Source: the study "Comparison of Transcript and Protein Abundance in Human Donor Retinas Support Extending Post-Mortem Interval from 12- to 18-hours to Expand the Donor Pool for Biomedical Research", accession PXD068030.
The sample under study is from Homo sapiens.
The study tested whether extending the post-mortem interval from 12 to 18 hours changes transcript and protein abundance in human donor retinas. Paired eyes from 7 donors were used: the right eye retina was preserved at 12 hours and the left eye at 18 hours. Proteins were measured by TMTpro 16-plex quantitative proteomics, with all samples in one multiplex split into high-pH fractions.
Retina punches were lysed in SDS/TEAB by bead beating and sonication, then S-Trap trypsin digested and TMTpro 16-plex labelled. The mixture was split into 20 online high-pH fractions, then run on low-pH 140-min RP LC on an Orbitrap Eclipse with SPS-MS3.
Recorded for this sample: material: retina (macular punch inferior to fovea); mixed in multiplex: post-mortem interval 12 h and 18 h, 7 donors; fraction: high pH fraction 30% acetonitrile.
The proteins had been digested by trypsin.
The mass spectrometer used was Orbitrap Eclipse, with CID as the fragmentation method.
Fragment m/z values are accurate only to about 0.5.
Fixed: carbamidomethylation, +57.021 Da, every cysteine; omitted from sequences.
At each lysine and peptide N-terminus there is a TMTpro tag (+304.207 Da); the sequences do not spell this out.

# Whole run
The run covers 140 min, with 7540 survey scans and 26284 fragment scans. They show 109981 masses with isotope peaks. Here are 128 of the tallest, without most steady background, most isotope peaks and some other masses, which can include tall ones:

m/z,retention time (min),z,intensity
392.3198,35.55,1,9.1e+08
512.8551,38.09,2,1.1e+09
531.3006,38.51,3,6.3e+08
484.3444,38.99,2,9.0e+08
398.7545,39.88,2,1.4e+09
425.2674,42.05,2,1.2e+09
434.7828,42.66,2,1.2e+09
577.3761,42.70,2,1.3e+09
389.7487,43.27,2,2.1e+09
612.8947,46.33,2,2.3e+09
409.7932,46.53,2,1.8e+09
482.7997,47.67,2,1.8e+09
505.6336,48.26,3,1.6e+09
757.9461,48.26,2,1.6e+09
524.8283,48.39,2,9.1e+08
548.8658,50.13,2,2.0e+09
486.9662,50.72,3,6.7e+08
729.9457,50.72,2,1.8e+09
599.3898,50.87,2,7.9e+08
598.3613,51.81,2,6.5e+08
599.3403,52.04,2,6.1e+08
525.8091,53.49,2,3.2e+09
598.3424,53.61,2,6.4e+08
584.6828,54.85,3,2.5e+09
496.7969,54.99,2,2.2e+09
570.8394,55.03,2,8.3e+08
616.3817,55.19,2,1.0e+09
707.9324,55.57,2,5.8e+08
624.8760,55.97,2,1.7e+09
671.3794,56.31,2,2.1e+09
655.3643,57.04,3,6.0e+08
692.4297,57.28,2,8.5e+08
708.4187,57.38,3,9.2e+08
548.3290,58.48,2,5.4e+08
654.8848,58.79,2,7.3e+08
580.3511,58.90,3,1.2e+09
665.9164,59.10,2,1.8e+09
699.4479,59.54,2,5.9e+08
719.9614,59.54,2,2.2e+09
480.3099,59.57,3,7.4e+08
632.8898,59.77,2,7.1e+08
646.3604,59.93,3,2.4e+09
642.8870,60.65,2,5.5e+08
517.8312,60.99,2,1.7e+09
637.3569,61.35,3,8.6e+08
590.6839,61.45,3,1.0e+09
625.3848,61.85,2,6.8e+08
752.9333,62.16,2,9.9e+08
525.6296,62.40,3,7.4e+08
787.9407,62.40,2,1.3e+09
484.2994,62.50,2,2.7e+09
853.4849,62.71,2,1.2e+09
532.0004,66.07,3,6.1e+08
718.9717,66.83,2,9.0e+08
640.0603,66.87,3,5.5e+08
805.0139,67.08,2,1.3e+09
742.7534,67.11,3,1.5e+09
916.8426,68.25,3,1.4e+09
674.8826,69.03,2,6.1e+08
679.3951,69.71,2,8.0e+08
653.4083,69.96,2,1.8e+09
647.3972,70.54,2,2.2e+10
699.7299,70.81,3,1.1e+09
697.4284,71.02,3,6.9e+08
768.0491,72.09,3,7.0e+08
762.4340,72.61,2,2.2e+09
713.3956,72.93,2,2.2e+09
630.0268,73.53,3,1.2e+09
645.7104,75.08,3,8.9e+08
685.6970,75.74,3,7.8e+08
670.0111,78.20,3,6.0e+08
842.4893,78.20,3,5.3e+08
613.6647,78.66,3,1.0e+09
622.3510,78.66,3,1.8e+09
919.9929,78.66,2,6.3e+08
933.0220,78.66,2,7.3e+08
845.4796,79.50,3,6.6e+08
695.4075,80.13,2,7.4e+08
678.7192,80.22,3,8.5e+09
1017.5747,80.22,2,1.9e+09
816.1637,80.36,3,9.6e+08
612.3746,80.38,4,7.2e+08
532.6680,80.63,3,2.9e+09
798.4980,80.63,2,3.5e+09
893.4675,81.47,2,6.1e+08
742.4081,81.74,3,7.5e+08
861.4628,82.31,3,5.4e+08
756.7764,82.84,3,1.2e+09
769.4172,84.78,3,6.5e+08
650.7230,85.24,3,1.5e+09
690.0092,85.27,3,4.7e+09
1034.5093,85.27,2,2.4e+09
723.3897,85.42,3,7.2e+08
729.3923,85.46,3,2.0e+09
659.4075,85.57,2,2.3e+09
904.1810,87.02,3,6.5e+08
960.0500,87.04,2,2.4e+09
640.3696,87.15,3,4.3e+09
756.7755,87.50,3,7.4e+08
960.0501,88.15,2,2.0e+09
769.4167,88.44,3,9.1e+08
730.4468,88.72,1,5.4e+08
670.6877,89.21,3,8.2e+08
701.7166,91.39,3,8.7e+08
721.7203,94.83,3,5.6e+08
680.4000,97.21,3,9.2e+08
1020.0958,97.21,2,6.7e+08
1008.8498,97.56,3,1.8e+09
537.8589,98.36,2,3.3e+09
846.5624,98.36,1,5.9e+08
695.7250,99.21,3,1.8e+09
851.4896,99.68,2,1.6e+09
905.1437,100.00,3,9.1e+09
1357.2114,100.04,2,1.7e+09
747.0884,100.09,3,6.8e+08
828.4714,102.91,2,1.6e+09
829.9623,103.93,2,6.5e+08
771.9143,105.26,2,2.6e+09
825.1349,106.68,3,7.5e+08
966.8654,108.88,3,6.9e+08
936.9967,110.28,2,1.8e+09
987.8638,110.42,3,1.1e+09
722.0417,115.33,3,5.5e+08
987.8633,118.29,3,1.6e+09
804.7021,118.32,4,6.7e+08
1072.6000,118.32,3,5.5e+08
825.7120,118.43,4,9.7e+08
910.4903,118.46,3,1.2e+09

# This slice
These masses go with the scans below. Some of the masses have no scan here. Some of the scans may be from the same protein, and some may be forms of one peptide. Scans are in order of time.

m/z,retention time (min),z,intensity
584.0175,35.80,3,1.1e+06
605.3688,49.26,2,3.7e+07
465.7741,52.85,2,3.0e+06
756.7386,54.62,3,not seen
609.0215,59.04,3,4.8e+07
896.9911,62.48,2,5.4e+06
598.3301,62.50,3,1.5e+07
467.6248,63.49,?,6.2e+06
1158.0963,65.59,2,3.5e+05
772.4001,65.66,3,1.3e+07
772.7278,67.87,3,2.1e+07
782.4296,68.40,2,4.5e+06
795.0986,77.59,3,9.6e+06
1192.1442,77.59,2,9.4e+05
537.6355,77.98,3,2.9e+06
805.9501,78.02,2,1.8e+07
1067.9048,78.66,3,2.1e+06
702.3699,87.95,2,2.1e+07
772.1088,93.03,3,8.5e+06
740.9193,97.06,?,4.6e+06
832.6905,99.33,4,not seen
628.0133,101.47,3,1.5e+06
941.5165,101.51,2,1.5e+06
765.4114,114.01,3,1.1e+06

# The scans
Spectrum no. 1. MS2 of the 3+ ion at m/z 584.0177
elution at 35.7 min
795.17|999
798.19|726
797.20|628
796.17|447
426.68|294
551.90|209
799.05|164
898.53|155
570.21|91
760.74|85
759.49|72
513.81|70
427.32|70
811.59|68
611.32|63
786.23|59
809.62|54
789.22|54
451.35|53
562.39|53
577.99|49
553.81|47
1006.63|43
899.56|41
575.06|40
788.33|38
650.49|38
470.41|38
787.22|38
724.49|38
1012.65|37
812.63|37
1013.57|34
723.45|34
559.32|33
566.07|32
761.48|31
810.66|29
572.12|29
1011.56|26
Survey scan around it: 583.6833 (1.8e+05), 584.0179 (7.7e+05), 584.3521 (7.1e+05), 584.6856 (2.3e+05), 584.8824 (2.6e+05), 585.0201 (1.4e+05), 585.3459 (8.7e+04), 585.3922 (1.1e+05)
Sequences that fit:
1. KDSSLCK, fairly high
Protein: Serotransferrin (TF, P02787)
Peak annotations:
451.35	y1 +K
611.32	y2 +C
724.49	y3 +L
811.59	y4 +S
898.53	y5 +S
426.68	b2++ +KD
513.81	b4++ +SS
570.21	b5++ +L
650.49	b6++ +C
812.63	y4 isotope
899.56	y5 isotope

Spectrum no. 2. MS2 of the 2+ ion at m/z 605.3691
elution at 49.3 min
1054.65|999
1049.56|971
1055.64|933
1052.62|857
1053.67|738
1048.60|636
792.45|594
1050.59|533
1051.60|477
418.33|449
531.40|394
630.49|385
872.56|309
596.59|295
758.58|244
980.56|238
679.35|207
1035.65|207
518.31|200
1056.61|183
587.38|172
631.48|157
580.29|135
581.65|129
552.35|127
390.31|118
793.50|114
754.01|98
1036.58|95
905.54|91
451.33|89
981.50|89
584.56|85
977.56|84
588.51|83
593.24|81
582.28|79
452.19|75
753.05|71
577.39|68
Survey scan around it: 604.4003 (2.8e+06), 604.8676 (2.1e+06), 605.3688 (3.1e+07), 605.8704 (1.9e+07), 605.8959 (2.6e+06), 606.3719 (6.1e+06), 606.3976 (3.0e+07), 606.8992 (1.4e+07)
Sequences that fit:
1. LLVQNYR, high
Protein: Carbonic anhydrase 14 (CA14, Q9ULX7)
Peak annotations:
580.29	y4
679.35	y5 +V
792.45	y6 +L
418.33	b1 +L
531.40	b2 +L
630.49	b3 +V
758.58	b4 +Q
872.56	b5 +N
1035.65	b6 +Y
390.31	a1
596.59	precursor-H2O++
631.48	b3 isotope
793.50	y6 isotope
1036.58	b6 isotope

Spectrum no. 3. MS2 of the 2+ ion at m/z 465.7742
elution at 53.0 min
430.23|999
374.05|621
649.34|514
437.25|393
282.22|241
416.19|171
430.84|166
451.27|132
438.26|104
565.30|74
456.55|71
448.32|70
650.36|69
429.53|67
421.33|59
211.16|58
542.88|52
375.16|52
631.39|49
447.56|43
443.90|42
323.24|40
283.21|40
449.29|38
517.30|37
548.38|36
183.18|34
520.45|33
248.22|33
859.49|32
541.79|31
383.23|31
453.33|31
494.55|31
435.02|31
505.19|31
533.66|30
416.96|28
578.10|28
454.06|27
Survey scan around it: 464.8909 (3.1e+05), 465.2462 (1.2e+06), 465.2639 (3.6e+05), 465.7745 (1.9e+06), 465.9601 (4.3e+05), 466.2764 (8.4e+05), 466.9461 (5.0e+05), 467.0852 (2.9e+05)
Sequences that fit: unidentified

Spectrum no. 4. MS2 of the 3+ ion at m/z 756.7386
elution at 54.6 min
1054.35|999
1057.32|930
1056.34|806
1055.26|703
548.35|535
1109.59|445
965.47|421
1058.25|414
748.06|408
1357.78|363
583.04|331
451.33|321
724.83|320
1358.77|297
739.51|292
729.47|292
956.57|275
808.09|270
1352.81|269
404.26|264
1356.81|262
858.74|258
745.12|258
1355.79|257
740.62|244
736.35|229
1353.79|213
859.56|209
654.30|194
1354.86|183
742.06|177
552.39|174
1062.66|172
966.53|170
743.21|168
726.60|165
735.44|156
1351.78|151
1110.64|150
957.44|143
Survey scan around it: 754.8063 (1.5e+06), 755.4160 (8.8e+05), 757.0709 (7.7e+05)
Sequences that fit:
1. KCSTSSLLEACTFR, fairly high
Protein: Serotransferrin (TF, P02787)
Peak annotations:
583.04	y4
654.30	y5 +A
808.09	b9++
956.57	a3

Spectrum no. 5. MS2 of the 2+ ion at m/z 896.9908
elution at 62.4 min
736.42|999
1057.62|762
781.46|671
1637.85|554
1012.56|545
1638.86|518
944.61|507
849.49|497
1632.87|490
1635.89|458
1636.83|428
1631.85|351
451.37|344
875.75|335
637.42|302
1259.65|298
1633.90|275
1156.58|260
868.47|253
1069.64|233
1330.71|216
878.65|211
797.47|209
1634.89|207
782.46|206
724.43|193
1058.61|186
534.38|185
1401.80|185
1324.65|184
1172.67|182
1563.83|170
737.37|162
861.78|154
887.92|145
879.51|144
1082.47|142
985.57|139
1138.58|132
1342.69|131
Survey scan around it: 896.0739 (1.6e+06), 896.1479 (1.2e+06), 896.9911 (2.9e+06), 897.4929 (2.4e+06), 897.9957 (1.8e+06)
Sequences that fit:
1. SAASDLYGSWK, high
Protein: Visual pigment-like receptor peropsin (RRH, O14718)
Peak annotations:
451.37	y1 +K
637.42	y2 +W
724.43	y3 +S
781.46	y4 +G
944.61	y5 +Y
1057.62	y6 +L
1172.67	y7 +D
1259.65	y8 +S
1330.71	y9 +A
1401.80	y10 +A
534.38	b3 +SAA
736.42	b5 +SD
849.49	b6 +L
1012.56	b7 +Y
1069.64	b8 +G
1156.58	b9 +S
1342.69	b10 +W
1138.58	b9-H2O
1324.65	b10-H2O
887.92	precursor-H2O++
737.37	b5 isotope
782.46	y4 isotope
1058.61	y6 isotope

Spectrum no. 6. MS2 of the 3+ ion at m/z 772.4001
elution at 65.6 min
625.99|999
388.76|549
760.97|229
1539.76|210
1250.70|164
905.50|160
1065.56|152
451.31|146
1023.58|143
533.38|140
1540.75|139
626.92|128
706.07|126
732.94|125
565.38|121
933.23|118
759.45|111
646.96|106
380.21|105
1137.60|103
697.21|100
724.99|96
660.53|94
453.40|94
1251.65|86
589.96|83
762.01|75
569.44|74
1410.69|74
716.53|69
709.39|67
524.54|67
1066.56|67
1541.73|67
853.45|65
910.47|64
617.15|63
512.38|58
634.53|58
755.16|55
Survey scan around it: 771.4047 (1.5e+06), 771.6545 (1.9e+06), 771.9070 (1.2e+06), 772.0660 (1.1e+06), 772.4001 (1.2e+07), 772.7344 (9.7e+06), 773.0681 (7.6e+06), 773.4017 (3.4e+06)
Sequences that fit:
1. LCMGSGLNLCEPNNK, high
Protein: Serotransferrin (TF, P02787)
Peak annotations:
451.31	y1 +K
565.38	y2 +N
388.76	y4++ +PN
905.50	y5 +E
453.40	y5++
1065.56	y6 +C
533.38	y6++
589.96	y7++ +L
646.96	y8++ +N
709.39	b3 +LCM
853.45	b5 +GS
910.47	b6 +G
1023.58	b7 +L
512.38	b7++
1137.60	b8 +N
569.44	b8++
1250.70	b9 +L
625.99	b9++
1410.69	b10 +C
706.07	b10++
1539.76	b11 +E
933.23	b14++ +PNN
759.45	y4-NH3
1066.56	y6 isotope
1251.65	b9 isotope
1540.75	b11 isotope

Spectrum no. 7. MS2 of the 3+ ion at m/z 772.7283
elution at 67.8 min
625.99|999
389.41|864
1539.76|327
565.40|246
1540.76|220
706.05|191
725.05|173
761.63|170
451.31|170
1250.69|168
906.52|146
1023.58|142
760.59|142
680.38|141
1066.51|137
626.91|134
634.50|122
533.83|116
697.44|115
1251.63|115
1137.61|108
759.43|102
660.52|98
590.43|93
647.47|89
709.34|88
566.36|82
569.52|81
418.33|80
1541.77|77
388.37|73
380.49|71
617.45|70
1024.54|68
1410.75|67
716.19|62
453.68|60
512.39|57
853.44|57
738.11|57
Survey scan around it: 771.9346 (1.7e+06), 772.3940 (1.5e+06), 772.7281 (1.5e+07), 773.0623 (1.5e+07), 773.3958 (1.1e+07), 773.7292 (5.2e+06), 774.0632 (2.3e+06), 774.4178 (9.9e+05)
Against scan 6, the neutral mass is about 0.98 Da heavier. Recurring here: scan 6's b9++, b10, b10++, b11, y1, y5++, y6++ and y7++.
Sequences that fit:
1. LCMGSGLNLCEPNN[Deamidated]K, low
2. LCMGSGLNLCEPN[Deamidated]NK, low
Protein: Serotransferrin (TF, P02787)
Peak annotations under the best match:
451.31	y1 +K
566.36	y2 +N[Deamidated]
680.38	y3 +N
389.41	y4++ +P
906.52	y5 +E
453.68	y5++
1066.51	y6 +C
533.83	y6++
590.43	y7++ +L
647.47	y8++ +N
418.33	b1 +L
709.34	b3 +CM
853.44	b5 +GS
1023.58	b7 +GL
512.39	b7++
1137.61	b8 +N
569.52	b8++
1250.69	b9 +L
625.99	b9++
1410.75	b10 +C
706.05	b10++
1539.76	b11 +E
759.43	y4-H2O
761.63	b11-H2O++
1024.54	b7 isotope
1251.63	b9 isotope
1540.76	b11 isotope

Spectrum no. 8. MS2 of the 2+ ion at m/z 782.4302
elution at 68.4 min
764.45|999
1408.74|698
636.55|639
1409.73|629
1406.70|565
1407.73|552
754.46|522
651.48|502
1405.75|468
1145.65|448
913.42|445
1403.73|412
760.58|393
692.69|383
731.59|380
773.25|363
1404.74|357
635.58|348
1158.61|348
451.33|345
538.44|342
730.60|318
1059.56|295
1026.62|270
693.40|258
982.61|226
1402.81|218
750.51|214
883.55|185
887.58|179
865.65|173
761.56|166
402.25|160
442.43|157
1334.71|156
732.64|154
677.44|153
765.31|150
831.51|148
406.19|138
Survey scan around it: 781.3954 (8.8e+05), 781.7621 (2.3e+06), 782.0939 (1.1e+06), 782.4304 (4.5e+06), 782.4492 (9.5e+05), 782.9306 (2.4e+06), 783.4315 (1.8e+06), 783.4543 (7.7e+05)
Sequences that fit:
1. TVTATFGYPFR, medium
Protein: Synaptophysin-like protein 1 (SYPL1, Q16563), if the peptide is right
Peak annotations:
887.58	y7
1059.56	y9 +TA
1158.61	y10 +V
406.19	b1 +T
677.44	b4 +VTA
982.61	b7 +TFG
1145.65	b8 +Y
402.25	y3-NH3
750.51	a5
773.25	precursor-H2O++

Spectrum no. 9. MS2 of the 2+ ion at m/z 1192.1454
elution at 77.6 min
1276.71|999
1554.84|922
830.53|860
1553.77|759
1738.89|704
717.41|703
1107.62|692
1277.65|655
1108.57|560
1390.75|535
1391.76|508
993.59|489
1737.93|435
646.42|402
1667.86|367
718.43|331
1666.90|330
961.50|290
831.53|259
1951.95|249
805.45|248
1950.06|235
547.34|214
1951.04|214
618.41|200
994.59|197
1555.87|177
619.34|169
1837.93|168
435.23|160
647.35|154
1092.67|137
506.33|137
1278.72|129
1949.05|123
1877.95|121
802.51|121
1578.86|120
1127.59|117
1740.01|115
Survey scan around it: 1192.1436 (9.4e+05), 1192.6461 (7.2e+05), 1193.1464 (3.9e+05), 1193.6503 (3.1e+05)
Sequences that fit:
1. QNVAIYNPSMGVSVLAPYR, high
Protein: Nectin-1 (NECTIN1, Q15223)
Peak annotations:
435.23	y3 +PYR
506.33	y4 +A
619.34	y5 +L
805.45	y7 +SV
961.50	y9 +GV
1092.67	y10 +M
1276.71	y12 +PS
1390.75	y13 +N
1553.77	y14 +Y
1666.90	y15 +I
1737.93	y16 +A
1951.04	y18 +NV
547.34	b2 +QN
646.42	b3 +V
717.41	b4 +A
830.53	b5 +I
993.59	b6 +Y
1107.62	b7 +N
1578.86	b12
1877.95	b15 +SVL
1949.05	b16 +A
618.41	a3
802.51	a5
647.35	b3 isotope
831.53	b5 isotope
994.59	b6 isotope
1108.57	b7 isotope
1277.65	y12 isotope
1391.76	y13 isotope
1667.86	y15 isotope
1951.95	y18 isotope

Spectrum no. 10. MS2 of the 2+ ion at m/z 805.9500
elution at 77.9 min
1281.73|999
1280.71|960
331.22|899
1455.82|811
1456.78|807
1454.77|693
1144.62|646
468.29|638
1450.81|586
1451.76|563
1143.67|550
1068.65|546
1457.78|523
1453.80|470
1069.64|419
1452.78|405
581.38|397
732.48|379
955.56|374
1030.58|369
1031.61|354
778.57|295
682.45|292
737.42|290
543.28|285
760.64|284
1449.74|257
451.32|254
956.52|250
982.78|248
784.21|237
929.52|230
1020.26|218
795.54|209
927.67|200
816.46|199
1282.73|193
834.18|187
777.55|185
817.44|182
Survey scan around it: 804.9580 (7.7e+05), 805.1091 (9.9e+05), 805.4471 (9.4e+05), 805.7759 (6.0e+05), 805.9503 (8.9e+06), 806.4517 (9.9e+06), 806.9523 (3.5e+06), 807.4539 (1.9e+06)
Sequences that fit:
1. YLTICLPDVGR, high
Protein: Visual pigment-like receptor peropsin (RRH, O14718)
Peak annotations:
331.22	y3 +VGR
543.28	y5 +PD
816.46	y7 +CL
929.52	y8 +I
1030.58	y9 +T
1143.67	y10 +L
468.29	b1 +Y
581.38	b2 +L
682.45	b3 +T
795.54	b4 +I
955.56	b5 +C
1068.65	b6 +L
1280.71	b8 +PD
777.55	b4-H2O
956.52	b5 isotope
1069.64	b6 isotope

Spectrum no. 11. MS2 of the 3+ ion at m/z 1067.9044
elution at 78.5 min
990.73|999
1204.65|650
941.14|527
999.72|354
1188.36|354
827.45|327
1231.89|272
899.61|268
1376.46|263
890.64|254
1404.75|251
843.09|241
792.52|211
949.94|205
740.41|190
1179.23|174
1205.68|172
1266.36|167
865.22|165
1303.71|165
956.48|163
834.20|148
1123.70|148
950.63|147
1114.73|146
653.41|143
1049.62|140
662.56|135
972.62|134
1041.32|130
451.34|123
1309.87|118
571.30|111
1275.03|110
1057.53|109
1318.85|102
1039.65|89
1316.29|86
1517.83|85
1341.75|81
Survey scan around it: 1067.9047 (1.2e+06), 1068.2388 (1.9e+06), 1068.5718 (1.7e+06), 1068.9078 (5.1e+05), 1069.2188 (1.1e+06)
Sequences that fit:
1. EHPFVLQSVGGQTLTVFTESSSDK, high
Protein: General transcription factor IIF subunit 2 (GTF2F2, P13984)
Peak annotations:
451.34	y1 +K
653.41	y3 +SD
740.41	y4 +S
827.45	y5 +S
956.48	y6 +E
1057.53	y7 +T
1204.65	y8 +F
1303.71	y9 +V
1404.75	y10 +T
1517.83	y11 +L
1316.29	y22++
571.30	b2 +EH
1341.75	b9
792.52	b12++ +GGQ
843.09	b13++ +T
899.61	b14++ +L
949.94	b15++ +T
999.72	b16++ +V
1123.70	b18++ +FT
1188.36	b19++ +E
1231.89	b20++ +S
1275.03	b21++ +S
1318.85	b22++ +S
1376.46	b23++ +D
865.22	y13-H2O++
834.20	b13-H2O++
890.64	b14-H2O++
941.14	b15-H2O++
990.73	b16-H2O++
1114.73	b18-H2O++
1179.23	b19-H2O++
1266.36	b21-H2O++
1309.87	b22-H2O++
1205.68	y8 isotope

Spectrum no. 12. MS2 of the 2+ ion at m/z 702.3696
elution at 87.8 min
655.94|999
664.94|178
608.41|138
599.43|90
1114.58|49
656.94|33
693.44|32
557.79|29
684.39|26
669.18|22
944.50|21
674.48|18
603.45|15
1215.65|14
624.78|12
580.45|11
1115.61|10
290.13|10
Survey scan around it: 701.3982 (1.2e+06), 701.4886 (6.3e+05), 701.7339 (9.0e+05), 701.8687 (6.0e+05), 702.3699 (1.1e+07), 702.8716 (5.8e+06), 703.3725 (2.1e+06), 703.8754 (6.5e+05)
Sequences that fit:
1. FQCGFGLTIG, fairly high
Protein: Mitochondrial import receptor subunit TOM40 homolog (TOMM40, O96008)
Peak annotations:
290.13	y3 +TIG
580.45	b2 +FQ
944.50	b5 +CGF
1114.58	b7 +GL
1215.65	b8 +T
693.44	precursor-H2O++
1115.61	b7 isotope

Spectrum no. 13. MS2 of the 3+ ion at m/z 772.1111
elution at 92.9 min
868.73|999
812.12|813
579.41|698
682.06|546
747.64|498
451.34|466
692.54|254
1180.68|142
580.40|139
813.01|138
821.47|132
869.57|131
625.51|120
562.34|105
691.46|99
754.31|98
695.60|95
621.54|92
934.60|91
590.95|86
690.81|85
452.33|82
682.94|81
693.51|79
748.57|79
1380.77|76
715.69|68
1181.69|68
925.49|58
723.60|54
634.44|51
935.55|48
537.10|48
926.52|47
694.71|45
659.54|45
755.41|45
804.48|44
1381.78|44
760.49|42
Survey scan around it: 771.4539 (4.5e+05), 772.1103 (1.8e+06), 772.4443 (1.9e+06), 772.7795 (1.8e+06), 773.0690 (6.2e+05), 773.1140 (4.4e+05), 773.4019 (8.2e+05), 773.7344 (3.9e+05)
Sequences that fit:
1. DLGGGTFDISILEIQK, high
Protein: Stress-70 protein, mitochondrial (HSPA9, P38646)
Peak annotations:
451.34	y1 +K
579.41	y2 +Q
692.54	y3 +I
821.47	y4 +E
934.60	y5 +L
682.06	y9++
1180.68	b9
590.95	b9++
634.44	b10++ +S
1380.77	b11 +I
690.81	b11++
747.64	b12++ +L
812.12	b13++ +E
868.73	b14++ +I
804.48	y4-NH3
625.51	b10-H2O++
562.34	a3 or y2-NH3
452.33	y1 isotope
580.40	y2 isotope
693.51	y3 isotope
935.55	y5 isotope
1181.69	b9 isotope
1381.78	b11 isotope

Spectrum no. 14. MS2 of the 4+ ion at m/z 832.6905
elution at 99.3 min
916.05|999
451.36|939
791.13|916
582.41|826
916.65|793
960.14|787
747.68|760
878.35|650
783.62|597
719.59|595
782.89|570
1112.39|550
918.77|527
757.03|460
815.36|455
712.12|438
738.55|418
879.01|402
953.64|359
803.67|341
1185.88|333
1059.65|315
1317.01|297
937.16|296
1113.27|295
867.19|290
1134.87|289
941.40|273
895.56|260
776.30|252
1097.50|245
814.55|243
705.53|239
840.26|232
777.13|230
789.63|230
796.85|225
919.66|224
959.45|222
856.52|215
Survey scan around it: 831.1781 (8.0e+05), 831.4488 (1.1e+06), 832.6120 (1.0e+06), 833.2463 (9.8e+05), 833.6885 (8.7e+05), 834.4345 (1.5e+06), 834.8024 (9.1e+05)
Sequences that fit:
1. NLLDIDAPVTVCGDIHGQFFDLMK at M+1, low
2. NLLDIDAPVTVCGDIHGQ[Deamidated]FFDLMK, very low
3. N[Deamidated]LLDIDAPVTVCGDIHGQFFDLMK, very low
Protein: Protein phosphatase 3 catalytic subunit alpha (PPP3CA, Q08209), if the peptide is right
Peak annotations under the best match:
451.36	y1 +K
582.41	y2 +M
1134.87	y17++
757.03	y17+++
1059.65	b7
1112.39	b18++
1185.88	b19++ +F
1317.01	b21++ +FD
856.52	y12++ or b5-NH3

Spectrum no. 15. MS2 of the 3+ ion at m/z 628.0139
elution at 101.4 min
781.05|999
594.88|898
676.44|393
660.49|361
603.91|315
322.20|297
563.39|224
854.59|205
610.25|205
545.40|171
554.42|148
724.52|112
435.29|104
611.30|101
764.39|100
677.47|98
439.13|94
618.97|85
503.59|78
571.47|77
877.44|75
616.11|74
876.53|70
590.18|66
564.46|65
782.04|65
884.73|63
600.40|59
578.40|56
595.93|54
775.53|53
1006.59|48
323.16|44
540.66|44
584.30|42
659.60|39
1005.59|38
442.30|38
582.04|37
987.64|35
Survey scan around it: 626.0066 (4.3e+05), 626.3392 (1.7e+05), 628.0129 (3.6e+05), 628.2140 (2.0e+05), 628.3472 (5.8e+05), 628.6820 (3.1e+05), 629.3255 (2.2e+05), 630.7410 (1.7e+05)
Sequences that fit:
1. TQDDIETVLQLFR, high
Protein: KN motif and ankyrin repeat domain-containing protein 2 (KANK2, Q63ZY3)
Peak annotations:
322.20	y2 +FR
435.29	y3 +L
563.39	y4 +Q
676.44	y5 +L
775.53	y6 +V
876.53	y7 +T
1005.59	y8 +E
764.39	b4
877.44	b5 +I
1006.59	b6 +E
554.42	b7++ +T
603.91	b8++ +V
660.49	b9++ +L
724.52	b10++ +Q
781.05	b11++ +L
854.59	b12++ +F
594.88	b8-H2O++
439.13	y7++ or b5++
545.40	b7-H2O++ or y4-H2O
564.46	y4 isotope
677.47	y5 isotope

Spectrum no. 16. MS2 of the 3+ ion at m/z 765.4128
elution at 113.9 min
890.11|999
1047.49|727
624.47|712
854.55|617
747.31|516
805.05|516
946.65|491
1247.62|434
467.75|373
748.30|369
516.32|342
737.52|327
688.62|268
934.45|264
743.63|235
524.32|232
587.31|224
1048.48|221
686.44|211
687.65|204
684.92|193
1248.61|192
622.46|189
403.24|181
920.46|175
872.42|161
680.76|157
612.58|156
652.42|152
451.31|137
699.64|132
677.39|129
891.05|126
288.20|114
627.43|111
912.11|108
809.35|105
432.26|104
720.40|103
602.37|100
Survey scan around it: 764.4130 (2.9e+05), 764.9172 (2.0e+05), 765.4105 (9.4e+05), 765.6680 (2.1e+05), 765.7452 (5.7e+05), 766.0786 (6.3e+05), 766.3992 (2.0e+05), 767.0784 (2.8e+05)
Sequences that fit:
1. EENWALPVMYAVALDLR, high
Protein: PCI domain-containing protein 2 (PCID2, Q5JVF3)
Peak annotations:
288.20	y2 +LR
403.24	y3 +D
516.32	y4 +L
587.31	y5 +A
686.44	y6 +V
920.46	y8 +YA
1247.62	y11 +PVM
624.47	y11++
680.76	y12++ +L
809.35	y14++ +WA
677.39	b3 +EEN
432.26	b4++ +W
934.45	b5 +A
467.75	b5++
1047.49	b6 +L
524.32	b6++
622.46	b8++ +PV
805.05	b11++ +MYA
854.55	b12++ +V
890.11	b13++ +A
946.65	b14++ +L
1048.48	b6 isotope
1248.61	y11 isotope

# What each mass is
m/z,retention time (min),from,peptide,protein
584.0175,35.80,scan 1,KDSSLCK,TF
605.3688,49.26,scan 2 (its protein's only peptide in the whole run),LLVQNYR,CA14 (rests on one peptide)
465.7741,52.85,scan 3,unknown,-
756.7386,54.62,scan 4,KCSTSSLLEACTFR,TF
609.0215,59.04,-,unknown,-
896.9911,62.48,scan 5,SAASDLYGSWK,RRH
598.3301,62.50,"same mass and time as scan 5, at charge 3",SAASDLYGSWK,RRH
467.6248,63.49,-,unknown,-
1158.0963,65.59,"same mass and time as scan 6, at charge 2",LCMGSGLNLCEPNNK,TF
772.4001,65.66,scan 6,LCMGSGLNLCEPNNK,TF
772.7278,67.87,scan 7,LCMGSGLNLCEPNN[Deamidated]K (site uncertain),TF
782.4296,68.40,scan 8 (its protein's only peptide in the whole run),TVTATFGYPFR (uncertain),"SYPL1, if the peptide is right (rests on one peptide)"
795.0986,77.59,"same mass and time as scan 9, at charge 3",QNVAIYNPSMGVSVLAPYR,NECTIN1
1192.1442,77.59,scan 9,QNVAIYNPSMGVSVLAPYR,NECTIN1
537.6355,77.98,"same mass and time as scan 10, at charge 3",YLTICLPDVGR,RRH
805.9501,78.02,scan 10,YLTICLPDVGR,RRH
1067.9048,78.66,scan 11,EHPFVLQSVGGQTLTVFTESSSDK,GTF2F2
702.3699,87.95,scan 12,FQCGFGLTIG,TOMM40
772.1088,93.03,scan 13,DLGGGTFDISILEIQK,HSPA9
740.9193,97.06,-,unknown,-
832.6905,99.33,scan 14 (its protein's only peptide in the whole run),NLLDIDAPVTVCGDIHGQFFDLMK at M+1 (only a guess),"PPP3CA, if the peptide is right (rests on one peptide)"
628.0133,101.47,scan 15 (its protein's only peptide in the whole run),TQDDIETVLQLFR,KANK2 (rests on one peptide)
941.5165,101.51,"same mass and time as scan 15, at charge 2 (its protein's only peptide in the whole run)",TQDDIETVLQLFR,KANK2 (rests on one peptide)
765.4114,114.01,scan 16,EENWALPVMYAVALDLR,PCID2

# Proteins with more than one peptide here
- Scans 1, 4, 6 and 7: 3 peptides of Serotransferrin (TF, P02787). These scans cover residues 509-530 and 683-696 of its 698 residues.
- Scans 5 and 10: 2 peptides of Visual pigment-like receptor peropsin (RRH, O14718). These scans cover residues 82-92 and 124-134 of its 337 residues.